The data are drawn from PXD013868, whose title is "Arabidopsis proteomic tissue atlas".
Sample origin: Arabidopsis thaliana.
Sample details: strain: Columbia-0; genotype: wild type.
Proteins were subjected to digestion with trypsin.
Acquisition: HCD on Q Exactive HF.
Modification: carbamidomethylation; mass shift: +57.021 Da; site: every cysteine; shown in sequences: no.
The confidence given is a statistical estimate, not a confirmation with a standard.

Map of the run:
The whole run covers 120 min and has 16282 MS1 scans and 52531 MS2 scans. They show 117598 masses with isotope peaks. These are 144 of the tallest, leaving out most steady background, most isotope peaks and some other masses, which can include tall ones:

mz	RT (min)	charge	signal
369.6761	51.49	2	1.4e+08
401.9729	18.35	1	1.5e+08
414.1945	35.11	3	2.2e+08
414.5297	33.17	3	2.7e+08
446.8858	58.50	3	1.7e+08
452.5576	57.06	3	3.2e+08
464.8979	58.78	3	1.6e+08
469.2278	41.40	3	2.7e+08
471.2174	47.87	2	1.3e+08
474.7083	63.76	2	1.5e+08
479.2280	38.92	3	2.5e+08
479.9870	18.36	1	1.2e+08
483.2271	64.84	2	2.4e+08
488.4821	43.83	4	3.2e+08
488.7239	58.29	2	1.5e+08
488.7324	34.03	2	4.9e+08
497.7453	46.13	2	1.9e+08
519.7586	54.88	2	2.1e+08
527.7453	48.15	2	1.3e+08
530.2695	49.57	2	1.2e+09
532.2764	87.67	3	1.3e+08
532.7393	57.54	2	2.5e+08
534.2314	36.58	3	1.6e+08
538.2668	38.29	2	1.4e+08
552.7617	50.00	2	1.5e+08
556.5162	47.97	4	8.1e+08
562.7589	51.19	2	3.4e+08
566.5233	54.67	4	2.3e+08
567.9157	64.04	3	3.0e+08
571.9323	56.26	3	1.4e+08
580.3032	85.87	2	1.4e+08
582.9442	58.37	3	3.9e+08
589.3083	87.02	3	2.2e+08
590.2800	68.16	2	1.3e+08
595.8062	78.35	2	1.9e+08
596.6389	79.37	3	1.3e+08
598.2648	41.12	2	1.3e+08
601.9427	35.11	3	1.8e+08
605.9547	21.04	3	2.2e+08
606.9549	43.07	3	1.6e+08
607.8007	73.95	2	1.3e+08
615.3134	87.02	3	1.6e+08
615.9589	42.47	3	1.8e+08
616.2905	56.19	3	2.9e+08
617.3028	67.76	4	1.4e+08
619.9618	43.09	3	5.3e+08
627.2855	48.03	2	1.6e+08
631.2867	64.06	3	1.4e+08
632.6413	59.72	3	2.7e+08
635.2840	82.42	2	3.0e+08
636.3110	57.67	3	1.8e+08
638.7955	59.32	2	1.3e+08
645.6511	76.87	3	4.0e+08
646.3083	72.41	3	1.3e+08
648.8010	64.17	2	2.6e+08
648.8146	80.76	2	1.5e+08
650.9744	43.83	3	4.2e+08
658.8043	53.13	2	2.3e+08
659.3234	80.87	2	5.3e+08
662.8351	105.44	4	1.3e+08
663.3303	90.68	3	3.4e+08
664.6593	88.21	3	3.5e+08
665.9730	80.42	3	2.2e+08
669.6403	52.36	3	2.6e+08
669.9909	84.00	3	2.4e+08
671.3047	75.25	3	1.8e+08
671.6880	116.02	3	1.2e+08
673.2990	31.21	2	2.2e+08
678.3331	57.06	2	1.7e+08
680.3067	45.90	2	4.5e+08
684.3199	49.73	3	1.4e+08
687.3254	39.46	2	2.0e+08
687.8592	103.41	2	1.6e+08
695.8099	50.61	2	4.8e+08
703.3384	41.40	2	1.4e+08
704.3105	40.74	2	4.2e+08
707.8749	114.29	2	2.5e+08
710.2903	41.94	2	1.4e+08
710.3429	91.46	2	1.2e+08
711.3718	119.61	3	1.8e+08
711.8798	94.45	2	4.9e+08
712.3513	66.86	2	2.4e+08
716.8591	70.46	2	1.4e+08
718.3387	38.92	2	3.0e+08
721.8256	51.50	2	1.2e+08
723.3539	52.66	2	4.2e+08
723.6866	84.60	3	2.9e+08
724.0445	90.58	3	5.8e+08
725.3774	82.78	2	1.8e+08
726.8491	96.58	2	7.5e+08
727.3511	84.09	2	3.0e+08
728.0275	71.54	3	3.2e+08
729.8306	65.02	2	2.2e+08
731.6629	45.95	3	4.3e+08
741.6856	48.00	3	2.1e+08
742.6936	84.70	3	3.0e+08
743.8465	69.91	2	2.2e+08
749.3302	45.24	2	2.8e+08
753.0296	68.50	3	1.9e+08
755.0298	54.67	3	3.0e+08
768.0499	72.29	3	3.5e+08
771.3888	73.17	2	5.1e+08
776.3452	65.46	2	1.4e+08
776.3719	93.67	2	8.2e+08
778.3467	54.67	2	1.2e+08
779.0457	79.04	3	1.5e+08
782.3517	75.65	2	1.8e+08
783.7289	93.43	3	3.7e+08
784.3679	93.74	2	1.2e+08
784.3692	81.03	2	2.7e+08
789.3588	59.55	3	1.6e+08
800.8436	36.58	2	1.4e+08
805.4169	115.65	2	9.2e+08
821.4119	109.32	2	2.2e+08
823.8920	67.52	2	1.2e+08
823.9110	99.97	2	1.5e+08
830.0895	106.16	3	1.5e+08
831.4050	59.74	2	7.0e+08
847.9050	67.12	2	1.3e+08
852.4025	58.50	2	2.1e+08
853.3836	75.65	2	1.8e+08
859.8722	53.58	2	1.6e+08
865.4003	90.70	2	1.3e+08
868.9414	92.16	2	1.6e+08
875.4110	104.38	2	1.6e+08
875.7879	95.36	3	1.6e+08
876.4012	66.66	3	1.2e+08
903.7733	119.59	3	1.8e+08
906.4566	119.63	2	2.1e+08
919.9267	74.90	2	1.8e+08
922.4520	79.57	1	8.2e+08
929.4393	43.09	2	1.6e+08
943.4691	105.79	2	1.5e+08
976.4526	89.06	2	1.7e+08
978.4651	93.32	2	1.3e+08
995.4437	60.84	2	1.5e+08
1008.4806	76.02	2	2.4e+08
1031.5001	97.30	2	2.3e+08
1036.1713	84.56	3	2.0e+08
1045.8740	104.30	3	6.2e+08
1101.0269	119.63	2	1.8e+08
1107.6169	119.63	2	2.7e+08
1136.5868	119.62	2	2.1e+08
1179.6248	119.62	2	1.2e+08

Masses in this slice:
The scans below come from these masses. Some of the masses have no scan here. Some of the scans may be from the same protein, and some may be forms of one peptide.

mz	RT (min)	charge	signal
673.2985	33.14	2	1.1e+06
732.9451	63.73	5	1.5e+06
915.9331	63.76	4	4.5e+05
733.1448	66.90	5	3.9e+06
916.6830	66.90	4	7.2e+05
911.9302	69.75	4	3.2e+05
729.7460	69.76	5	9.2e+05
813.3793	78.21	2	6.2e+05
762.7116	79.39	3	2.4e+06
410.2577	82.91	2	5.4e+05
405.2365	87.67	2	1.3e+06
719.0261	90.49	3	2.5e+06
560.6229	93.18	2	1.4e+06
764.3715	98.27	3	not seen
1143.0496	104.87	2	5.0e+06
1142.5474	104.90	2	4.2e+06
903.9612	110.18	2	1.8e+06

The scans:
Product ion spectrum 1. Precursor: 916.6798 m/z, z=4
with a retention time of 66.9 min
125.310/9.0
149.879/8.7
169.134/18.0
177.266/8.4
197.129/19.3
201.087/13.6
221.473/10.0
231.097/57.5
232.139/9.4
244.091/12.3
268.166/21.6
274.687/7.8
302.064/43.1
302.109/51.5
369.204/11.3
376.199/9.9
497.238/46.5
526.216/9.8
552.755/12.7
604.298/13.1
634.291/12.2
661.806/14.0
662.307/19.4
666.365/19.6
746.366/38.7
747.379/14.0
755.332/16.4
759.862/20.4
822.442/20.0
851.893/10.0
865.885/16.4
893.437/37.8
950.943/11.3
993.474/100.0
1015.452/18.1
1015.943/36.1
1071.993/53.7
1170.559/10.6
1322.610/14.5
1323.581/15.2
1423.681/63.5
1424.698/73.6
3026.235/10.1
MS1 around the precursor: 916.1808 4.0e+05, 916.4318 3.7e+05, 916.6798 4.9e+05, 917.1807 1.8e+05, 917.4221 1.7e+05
Proposed sequence: YEEM[Oxidation]NKPSAPLTSHEPAMIPVAEEPDDSPIHGR selected as M+3
Reliability: high, 85%
Close rivals: something unlisted (very low, 15%)
Fragment ions: [(232.139, "y2"), (268.166, "int(PVA)"), (369.204, "y3"), (497.238, "y9^2"), (552.755, "y10-H2O^2"), (661.806, "y12^2"), (662.307, "y12^2 isotope"), (666.365, "y6"), (759.862, "y14^2"), (865.885, "b15^2"), (993.474, "y9"), (1015.452, "b18^2"), (1071.993, "b19^2"), (1322.610, "y12")]

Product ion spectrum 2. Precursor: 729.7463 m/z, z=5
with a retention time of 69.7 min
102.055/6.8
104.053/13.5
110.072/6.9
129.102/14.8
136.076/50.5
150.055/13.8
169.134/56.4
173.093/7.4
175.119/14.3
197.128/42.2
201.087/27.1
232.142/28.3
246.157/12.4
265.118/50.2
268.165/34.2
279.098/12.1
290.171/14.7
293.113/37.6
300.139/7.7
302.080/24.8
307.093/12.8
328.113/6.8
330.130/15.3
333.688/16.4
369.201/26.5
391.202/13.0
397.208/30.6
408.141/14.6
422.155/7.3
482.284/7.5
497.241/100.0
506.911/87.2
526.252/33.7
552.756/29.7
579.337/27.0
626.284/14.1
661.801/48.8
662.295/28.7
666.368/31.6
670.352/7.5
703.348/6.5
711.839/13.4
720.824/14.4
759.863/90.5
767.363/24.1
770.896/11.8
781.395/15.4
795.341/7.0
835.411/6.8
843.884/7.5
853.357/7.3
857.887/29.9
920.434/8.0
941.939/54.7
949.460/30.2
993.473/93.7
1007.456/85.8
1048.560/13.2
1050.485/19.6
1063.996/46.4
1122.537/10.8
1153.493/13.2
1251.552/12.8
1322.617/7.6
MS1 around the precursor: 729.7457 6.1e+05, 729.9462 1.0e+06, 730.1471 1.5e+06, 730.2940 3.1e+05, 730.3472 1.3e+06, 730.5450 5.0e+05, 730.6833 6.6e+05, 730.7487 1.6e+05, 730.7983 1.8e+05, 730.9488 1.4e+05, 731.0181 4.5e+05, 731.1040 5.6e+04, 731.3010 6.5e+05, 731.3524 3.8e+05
Proposed sequence: YEEMNKPSAPLTSHEPAMIPVAEEPDDSPIHGR
Reliability: very high, 99%
Close rivals: none close
Fragment ions: [(102.055, "E immonium"), (104.053, "M immonium"), (110.072, "H immonium"), (136.076, "Y immonium"), (169.134, "int(PV-CO)"), (173.093, "int(AE-CO)"), (175.119, "y1"), (197.128, "int(PV)"), (201.087, "int(AE)"), (232.142, "y2"), (265.118, "a2"), (268.165, "int(PVA)"), (290.171, "y5^2"), (293.113, "b2"), (300.139, "int(PAM)"), (328.113, "int(PDD)"), (330.130, "int(AEE)"), (333.688, "y6^2"), (369.201, "y3"), (391.202, "y7^2"), (397.208, "int(PVAE)"), (422.155, "b3"), (482.284, "y4"), (497.241, "y9^2"), (506.911, "y14^3"), (526.252, "int(PVAEE)"), (552.756, "y10-H2O^2"), (579.337, "y5"), (626.284, "y11^2"), (661.801, "y12^2"), (666.368, "y6"), (759.863, "y14^2"), (781.395, "y7"), (795.341, "b6"), (857.887, "b15^2"), (941.939, "b17^2"), (993.473, "y9"), (1007.456, "b18^2"), (1063.996, "b19^2"), (1251.552, "y11")]

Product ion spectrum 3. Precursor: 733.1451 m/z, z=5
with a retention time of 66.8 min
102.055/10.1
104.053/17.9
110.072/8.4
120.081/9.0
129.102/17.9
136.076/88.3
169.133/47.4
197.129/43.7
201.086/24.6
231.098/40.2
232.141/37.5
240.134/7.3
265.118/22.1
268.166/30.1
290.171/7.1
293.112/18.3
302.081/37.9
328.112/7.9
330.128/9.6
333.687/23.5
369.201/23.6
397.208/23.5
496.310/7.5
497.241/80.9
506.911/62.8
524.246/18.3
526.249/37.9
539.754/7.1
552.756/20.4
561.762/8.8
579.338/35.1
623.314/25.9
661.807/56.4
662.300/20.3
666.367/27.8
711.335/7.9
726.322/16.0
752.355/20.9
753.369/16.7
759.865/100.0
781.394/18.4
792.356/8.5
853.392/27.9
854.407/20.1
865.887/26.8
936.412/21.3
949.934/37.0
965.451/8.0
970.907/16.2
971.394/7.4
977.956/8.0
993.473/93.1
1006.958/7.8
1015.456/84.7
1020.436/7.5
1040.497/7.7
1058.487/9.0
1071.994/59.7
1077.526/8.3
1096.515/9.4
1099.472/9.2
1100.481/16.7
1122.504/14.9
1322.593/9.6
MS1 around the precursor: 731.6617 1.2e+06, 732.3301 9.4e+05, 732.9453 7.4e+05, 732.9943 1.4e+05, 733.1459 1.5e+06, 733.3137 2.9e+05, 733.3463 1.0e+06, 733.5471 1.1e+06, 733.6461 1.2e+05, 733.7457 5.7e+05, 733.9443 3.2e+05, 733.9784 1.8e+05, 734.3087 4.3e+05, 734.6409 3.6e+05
Proposed sequence: YEEM[Oxidation]NKPSAPLTSHEPAMIPVAEEPDDSPIHGR selected as M+1
Reliability: high, 90%
Close rivals: none close
Fragment ions: [(102.055, "E immonium"), (104.053, "M immonium"), (110.072, "H immonium"), (136.076, "Y immonium"), (169.133, "int(PV-CO)"), (197.129, "int(PV)"), (201.086, "int(AE)"), (232.141, "y2"), (265.118, "a2"), (268.166, "int(PVA)"), (290.171, "y5^2"), (293.112, "b2"), (328.112, "int(PDD)"), (330.128, "int(AEE)"), (333.687, "y6^2"), (369.201, "y3"), (397.208, "int(PVAE)"), (497.241, "y9^2"), (506.911, "y14^3"), (526.249, "int(PVAEE)"), (552.756, "y10-H2O^2"), (561.762, "y10^2"), (579.338, "y5"), (661.807, "y12^2"), (666.367, "y6"), (711.335, "y13^2"), (759.865, "y14^2"), (781.394, "y7"), (792.356, "b14-H2O^2"), (865.887, "b15^2"), (949.934, "b17^2"), (993.473, "y9"), (1015.456, "b18^2"), (1071.994, "b19^2"), (1322.593, "y12")]

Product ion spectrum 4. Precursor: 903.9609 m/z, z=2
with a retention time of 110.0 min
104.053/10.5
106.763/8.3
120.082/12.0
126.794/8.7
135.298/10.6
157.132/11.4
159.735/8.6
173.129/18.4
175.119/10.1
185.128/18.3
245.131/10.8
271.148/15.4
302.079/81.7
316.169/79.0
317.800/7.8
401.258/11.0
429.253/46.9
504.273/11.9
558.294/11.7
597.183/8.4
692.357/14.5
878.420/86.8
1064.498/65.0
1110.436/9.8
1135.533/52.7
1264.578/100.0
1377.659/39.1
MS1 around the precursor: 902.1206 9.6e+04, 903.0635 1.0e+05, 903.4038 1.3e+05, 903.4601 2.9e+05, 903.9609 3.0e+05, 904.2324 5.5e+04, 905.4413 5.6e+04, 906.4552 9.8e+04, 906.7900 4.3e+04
Proposed sequence: ALMLIEAWGESTSELR selected as M+1
Reliability: very high, 99%
Close rivals: none close
Fragment ions: [(104.053, "M immonium"), (157.132, "a2"), (175.119, "y1"), (185.128, "b2"), (245.131, "int(LM)"), (316.169, "b3"), (401.258, "a4"), (429.253, "b4"), (504.273, "y4"), (692.357, "y6"), (878.420, "y8"), (1064.498, "y9"), (1135.533, "y10"), (1264.578, "y11"), (1377.659, "y12")]

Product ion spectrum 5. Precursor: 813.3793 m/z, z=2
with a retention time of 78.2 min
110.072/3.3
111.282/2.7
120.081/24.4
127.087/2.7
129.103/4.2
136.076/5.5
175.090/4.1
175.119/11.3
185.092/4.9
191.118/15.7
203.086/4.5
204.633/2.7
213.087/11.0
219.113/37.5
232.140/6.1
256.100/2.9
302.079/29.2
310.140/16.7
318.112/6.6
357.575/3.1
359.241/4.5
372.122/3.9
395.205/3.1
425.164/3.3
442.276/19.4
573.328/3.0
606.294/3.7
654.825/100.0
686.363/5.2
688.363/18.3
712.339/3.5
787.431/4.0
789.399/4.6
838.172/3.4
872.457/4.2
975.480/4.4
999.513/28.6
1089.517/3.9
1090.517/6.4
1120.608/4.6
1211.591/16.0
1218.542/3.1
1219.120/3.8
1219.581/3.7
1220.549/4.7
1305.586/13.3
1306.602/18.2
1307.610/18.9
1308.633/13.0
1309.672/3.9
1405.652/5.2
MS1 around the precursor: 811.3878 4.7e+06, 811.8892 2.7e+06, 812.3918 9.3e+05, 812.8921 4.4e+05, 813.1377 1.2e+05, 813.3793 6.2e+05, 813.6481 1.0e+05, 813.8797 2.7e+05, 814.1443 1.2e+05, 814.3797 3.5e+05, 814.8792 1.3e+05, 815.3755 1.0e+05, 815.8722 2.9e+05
Proposed sequence: AMDPPDPDVVDDALR
Reliability: very high, 99%
Close rivals: none close
Fragment ions: [(175.090, "a2"), (175.119, "y1"), (185.092, "int(DP-CO)"), (203.086, "b2"), (213.087, "int(DP)"), (310.140, "int(DPP)"), (318.112, "b3"), (359.241, "y3"), (425.164, "int(DPPD)"), (606.294, "y11^2"), (654.825, "y12^2"), (688.363, "y6"), (712.339, "y13^2"), (787.431, "y7"), (999.513, "y9"), (1211.591, "y11"), (1308.633, "y12"), (1405.652, "y13-H2O")]

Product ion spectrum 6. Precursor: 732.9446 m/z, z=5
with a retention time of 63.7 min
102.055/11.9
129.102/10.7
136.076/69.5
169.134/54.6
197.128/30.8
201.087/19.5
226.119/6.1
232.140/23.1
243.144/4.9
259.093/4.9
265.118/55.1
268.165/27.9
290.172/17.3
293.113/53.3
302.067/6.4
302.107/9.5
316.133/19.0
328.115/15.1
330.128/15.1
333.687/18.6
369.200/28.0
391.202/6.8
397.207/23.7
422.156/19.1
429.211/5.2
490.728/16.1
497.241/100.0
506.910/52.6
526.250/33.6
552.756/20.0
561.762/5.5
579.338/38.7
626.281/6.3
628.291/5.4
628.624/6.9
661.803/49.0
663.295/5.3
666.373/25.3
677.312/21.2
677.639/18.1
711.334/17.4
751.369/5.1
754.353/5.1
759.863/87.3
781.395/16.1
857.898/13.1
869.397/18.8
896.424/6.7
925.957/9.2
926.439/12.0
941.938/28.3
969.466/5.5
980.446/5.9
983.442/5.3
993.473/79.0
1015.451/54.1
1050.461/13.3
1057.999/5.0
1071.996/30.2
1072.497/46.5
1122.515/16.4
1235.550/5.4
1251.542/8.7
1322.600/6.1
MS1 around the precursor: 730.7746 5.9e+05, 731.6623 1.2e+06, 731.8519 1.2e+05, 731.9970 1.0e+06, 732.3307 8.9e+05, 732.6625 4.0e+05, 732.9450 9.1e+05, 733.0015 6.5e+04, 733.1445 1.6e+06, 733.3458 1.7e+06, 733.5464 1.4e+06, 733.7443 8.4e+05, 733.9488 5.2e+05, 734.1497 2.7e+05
Compared with scan 2, this peptide measures about 15.99 Da heavier. The peaks in common include scan 2's y7, y7^2, y9, y9^2, y11^2, y12^2, y14^2 and y14^3. Shifted by that mass, divided by the ion's charge: scan 2's b18^2 to 1015.451, b19^2 to 1071.996.
Proposed sequence: YEEMNKPSAPLTSHEPAM[Oxidation]IPVAEEPDDSPIHGR
Reliability: very high, 99%
Close rivals: none close
Fragment ions: [(102.055, "E immonium"), (136.076, "Y immonium"), (169.134, "int(PV-CO)"), (197.128, "int(PV)"), (201.087, "int(AE)"), (232.140, "y2"), (243.144, "int(NK)"), (259.093, "int(EE)"), (265.118, "a2"), (268.165, "int(PVA)"), (290.172, "y5^2"), (293.113, "b2"), (316.133, "int(PAM[Oxidation])"), (328.115, "int(PDD)"), (330.128, "int(AEE)"), (333.687, "y6^2"), (369.200, "y3"), (391.202, "y7^2"), (397.207, "int(PVAE)"), (422.156, "b3"), (497.241, "y9^2"), (506.910, "y14^3"), (526.250, "int(PVAEE)"), (552.756, "y10-H2O^2"), (561.762, "y10^2"), (579.338, "y5"), (626.281, "y11^2"), (628.291, "b17^3"), (628.624, "b17^3 isotope"), (661.803, "y12^2"), (666.373, "y6"), (677.312, "b18^3"), (711.334, "y13^2"), (759.863, "y14^2"), (781.395, "y7"), (857.898, "b15^2"), (896.424, "y8"), (941.938, "b17^2"), (993.473, "y9"), (1015.451, "b18^2"), (1050.461, "b9"), (1071.996, "b19^2"), (1072.497, "b19^2 isotope"), (1122.515, "y10"), (1322.600, "y12")]

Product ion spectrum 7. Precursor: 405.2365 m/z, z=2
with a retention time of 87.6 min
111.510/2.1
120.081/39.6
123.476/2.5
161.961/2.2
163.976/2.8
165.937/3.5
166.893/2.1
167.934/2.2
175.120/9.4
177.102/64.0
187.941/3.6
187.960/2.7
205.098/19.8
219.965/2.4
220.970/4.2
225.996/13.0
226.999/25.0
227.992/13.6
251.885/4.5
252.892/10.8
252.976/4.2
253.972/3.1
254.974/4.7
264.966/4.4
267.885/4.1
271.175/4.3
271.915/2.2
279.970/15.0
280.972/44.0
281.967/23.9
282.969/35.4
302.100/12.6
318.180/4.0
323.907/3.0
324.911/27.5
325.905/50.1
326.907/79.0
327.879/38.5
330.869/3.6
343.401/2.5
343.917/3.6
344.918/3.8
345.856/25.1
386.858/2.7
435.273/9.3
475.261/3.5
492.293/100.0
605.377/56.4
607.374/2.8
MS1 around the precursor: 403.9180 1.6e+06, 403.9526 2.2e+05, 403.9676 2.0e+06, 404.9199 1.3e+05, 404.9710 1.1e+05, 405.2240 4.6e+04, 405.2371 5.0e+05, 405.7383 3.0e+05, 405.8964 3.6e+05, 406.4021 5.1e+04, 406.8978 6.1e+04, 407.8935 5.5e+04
Proposed sequence: GFIGFLR
Reliability: high, 90%
Close rivals: none close
Fragment ions: [(120.081, "F immonium"), (175.120, "y1"), (177.102, "a2"), (205.098, "b2"), (271.175, "y2-NH3"), (318.180, "b3"), (435.273, "y3"), (475.261, "y4-NH3"), (492.293, "y4"), (605.377, "y5")]

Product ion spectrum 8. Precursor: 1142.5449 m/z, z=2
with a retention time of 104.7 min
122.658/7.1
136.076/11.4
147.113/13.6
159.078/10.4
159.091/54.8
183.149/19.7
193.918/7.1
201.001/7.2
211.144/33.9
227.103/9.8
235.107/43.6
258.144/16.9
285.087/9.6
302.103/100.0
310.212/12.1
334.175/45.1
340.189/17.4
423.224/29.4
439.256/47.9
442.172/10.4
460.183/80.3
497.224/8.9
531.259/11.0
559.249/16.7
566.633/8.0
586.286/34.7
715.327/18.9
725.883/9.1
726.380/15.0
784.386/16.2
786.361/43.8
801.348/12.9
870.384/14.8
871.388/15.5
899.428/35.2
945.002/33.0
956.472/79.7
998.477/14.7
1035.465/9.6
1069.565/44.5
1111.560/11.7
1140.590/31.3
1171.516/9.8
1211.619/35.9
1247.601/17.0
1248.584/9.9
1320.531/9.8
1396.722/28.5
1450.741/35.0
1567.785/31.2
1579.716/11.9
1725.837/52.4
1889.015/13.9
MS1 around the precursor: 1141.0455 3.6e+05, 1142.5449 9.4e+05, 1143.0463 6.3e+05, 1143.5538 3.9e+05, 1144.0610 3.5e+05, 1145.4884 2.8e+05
Proposed sequence: SAWDVGTGNGQAAIGLAEYFEK
Reliability: very high, 99%
Close rivals: none close
Fragment ions: [(136.076, "Y immonium"), (147.113, "y1"), (159.078, "b2"), (159.091, "W immonium"), (258.144, "y2-H2O"), (423.224, "y3"), (442.172, "b4-H2O"), (460.183, "b4"), (531.259, "a5"), (559.249, "b5"), (586.286, "y4"), (715.327, "y5"), (784.386, "y15^2"), (786.361, "y6"), (870.384, "b9-H2O"), (871.388, "b9-H2O isotope"), (956.472, "y8"), (1069.565, "y9"), (1140.590, "y10"), (1211.619, "y11"), (1396.722, "y13"), (1567.785, "y15"), (1725.837, "y17")]

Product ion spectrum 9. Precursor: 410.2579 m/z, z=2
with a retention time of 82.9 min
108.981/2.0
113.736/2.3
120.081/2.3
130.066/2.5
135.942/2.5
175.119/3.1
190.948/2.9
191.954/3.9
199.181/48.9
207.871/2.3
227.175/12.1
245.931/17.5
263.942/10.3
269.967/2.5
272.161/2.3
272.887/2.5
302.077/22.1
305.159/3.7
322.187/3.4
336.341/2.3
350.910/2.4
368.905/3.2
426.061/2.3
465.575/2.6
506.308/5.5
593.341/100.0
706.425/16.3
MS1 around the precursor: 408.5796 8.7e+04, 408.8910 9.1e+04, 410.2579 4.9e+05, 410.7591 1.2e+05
Proposed sequence: LISALFR
Reliability: moderate, 80%
Close rivals: LLSALFR (very low, 20%)
Leucine and isoleucine cannot be told apart here.
Fragment ions, assuming the first: [(120.081, "F immonium"), (175.119, "y1"), (199.181, "a2"), (227.175, "b2"), (272.161, "int(ISA)"), (305.159, "y2-NH3"), (322.187, "y2"), (506.308, "y4"), (593.341, "y5"), (706.425, "y6")]

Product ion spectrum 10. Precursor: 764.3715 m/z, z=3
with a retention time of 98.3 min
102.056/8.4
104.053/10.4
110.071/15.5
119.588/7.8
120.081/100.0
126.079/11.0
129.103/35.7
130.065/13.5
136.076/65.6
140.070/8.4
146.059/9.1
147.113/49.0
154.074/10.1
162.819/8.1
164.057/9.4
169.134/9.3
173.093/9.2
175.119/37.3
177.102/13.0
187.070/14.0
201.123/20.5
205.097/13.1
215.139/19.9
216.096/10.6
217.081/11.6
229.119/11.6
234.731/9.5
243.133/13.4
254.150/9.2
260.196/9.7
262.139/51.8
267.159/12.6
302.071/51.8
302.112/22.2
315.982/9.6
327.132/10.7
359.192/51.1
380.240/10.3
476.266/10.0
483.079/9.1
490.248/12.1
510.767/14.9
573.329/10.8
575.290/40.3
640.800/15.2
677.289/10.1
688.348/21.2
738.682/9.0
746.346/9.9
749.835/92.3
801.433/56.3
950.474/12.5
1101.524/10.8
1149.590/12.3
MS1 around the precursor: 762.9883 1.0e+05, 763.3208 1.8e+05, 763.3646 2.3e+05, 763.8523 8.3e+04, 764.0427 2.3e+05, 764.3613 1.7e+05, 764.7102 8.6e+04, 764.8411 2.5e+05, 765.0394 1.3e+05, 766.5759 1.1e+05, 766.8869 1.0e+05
Proposed sequence: unidentified

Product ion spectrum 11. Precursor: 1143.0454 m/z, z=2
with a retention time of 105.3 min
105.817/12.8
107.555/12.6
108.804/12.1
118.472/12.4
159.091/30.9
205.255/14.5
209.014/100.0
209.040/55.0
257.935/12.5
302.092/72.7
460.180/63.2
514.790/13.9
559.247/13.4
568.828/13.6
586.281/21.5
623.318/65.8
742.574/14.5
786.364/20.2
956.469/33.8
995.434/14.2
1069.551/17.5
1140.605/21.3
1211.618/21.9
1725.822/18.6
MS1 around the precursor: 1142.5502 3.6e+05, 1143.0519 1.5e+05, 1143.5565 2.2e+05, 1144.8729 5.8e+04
Proposed sequence: SAWDVGTGNGQAAIGLAEYFEK selected as M+1
Reliability: moderate, 80%
Close rivals: SAWDVGTGN[Deamidated]GQAAIGLAEYFEK (very low, 5%)
A deamidated peptide is hard to tell from a heavier isotope of the unmodified one.
Fragment ions, assuming the first: [(159.091, "W immonium"), (460.180, "b4"), (559.247, "b5"), (586.281, "y4"), (786.364, "y6"), (956.469, "y8"), (1069.551, "y9"), (1211.618, "y11"), (1725.822, "y17")]

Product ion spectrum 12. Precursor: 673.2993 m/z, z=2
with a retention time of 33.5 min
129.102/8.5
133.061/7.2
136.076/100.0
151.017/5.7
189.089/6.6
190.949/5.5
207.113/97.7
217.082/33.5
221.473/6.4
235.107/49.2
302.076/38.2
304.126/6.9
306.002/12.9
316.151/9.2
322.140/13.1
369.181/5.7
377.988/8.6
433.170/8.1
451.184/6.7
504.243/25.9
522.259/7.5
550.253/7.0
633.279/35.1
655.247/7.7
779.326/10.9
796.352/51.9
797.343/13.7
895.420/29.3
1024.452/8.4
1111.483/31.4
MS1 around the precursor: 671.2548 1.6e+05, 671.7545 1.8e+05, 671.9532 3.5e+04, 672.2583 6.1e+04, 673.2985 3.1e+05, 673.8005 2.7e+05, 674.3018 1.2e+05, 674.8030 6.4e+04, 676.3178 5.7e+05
Proposed sequence: YASEVYEKENN
Reliability: very high, 99%
Close rivals: none close
Fragment ions: [(133.061, "y1"), (136.076, "Y immonium"), (189.089, "int(SE-CO)"), (207.113, "a2"), (217.082, "int(SE)"), (235.107, "b2"), (304.126, "b3-H2O"), (316.151, "int(SEV)"), (322.140, "b3"), (433.170, "b4-H2O"), (451.184, "b4"), (504.243, "y4"), (522.259, "a5"), (550.253, "b5"), (633.279, "y5"), (779.326, "y6-NH3"), (796.352, "y6"), (895.420, "y7"), (1024.452, "y8"), (1111.483, "y9")]

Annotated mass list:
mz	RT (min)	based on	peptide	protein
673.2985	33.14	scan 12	YASEVYEKENN	MSD1
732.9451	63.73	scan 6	YEEMNKPSAPLTSHEPAM[Oxidation]IPVAEEPDDSPIHGR	TOL1
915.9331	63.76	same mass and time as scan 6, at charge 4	YEEMNKPSAPLTSHEPAM[Oxidation]IPVAEEPDDSPIHGR	TOL1
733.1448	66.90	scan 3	YEEM[Oxidation]NKPSAPLTSHEPAMIPVAEEPDDSPIHGR selected as M+1	TOL1
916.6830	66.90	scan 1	YEEM[Oxidation]NKPSAPLTSHEPAMIPVAEEPDDSPIHGR selected as M+3	TOL1
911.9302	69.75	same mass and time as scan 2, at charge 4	YEEMNKPSAPLTSHEPAMIPVAEEPDDSPIHGR	TOL1
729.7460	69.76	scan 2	YEEMNKPSAPLTSHEPAMIPVAEEPDDSPIHGR	TOL1
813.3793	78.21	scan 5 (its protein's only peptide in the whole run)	AMDPPDPDVVDDALR	At2g47680 (rests on one peptide)
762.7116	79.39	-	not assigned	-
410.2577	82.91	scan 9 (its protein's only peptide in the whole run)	LISALFR (I or L uncertain)	ABCC8 (or a close relative) (rests on one peptide)
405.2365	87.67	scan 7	GFIGFLR	Methyltransferase type 11 domain-containing protein (A0A178WIA1)
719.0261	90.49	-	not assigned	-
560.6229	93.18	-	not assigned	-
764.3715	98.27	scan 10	not assigned	-
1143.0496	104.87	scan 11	SAWDVGTGNGQAAIGLAEYFEK selected as M+1 (uncertain)	Methyltransferase type 11 domain-containing protein (A0A178WIA1)
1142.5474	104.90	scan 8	SAWDVGTGNGQAAIGLAEYFEK	Methyltransferase type 11 domain-containing protein (A0A178WIA1)
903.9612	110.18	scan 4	ALMLIEAWGESTSELR selected as M+1	TOL1

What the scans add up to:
- Scans 1, 2, 3, 4 and 6: 2 peptides of TOM1-like protein 1 (TOL1, Q9LFL3). These scans cover residues 148-163 and 310-342 of its 407 residues.
- Scans 7, 8 and 11: 2 peptides of Methyltransferase type 11 domain-containing protein (AXX17_At1g50060, A0A178WIA1). These scans cover residues 36-57 and 204-210 of its 311 residues.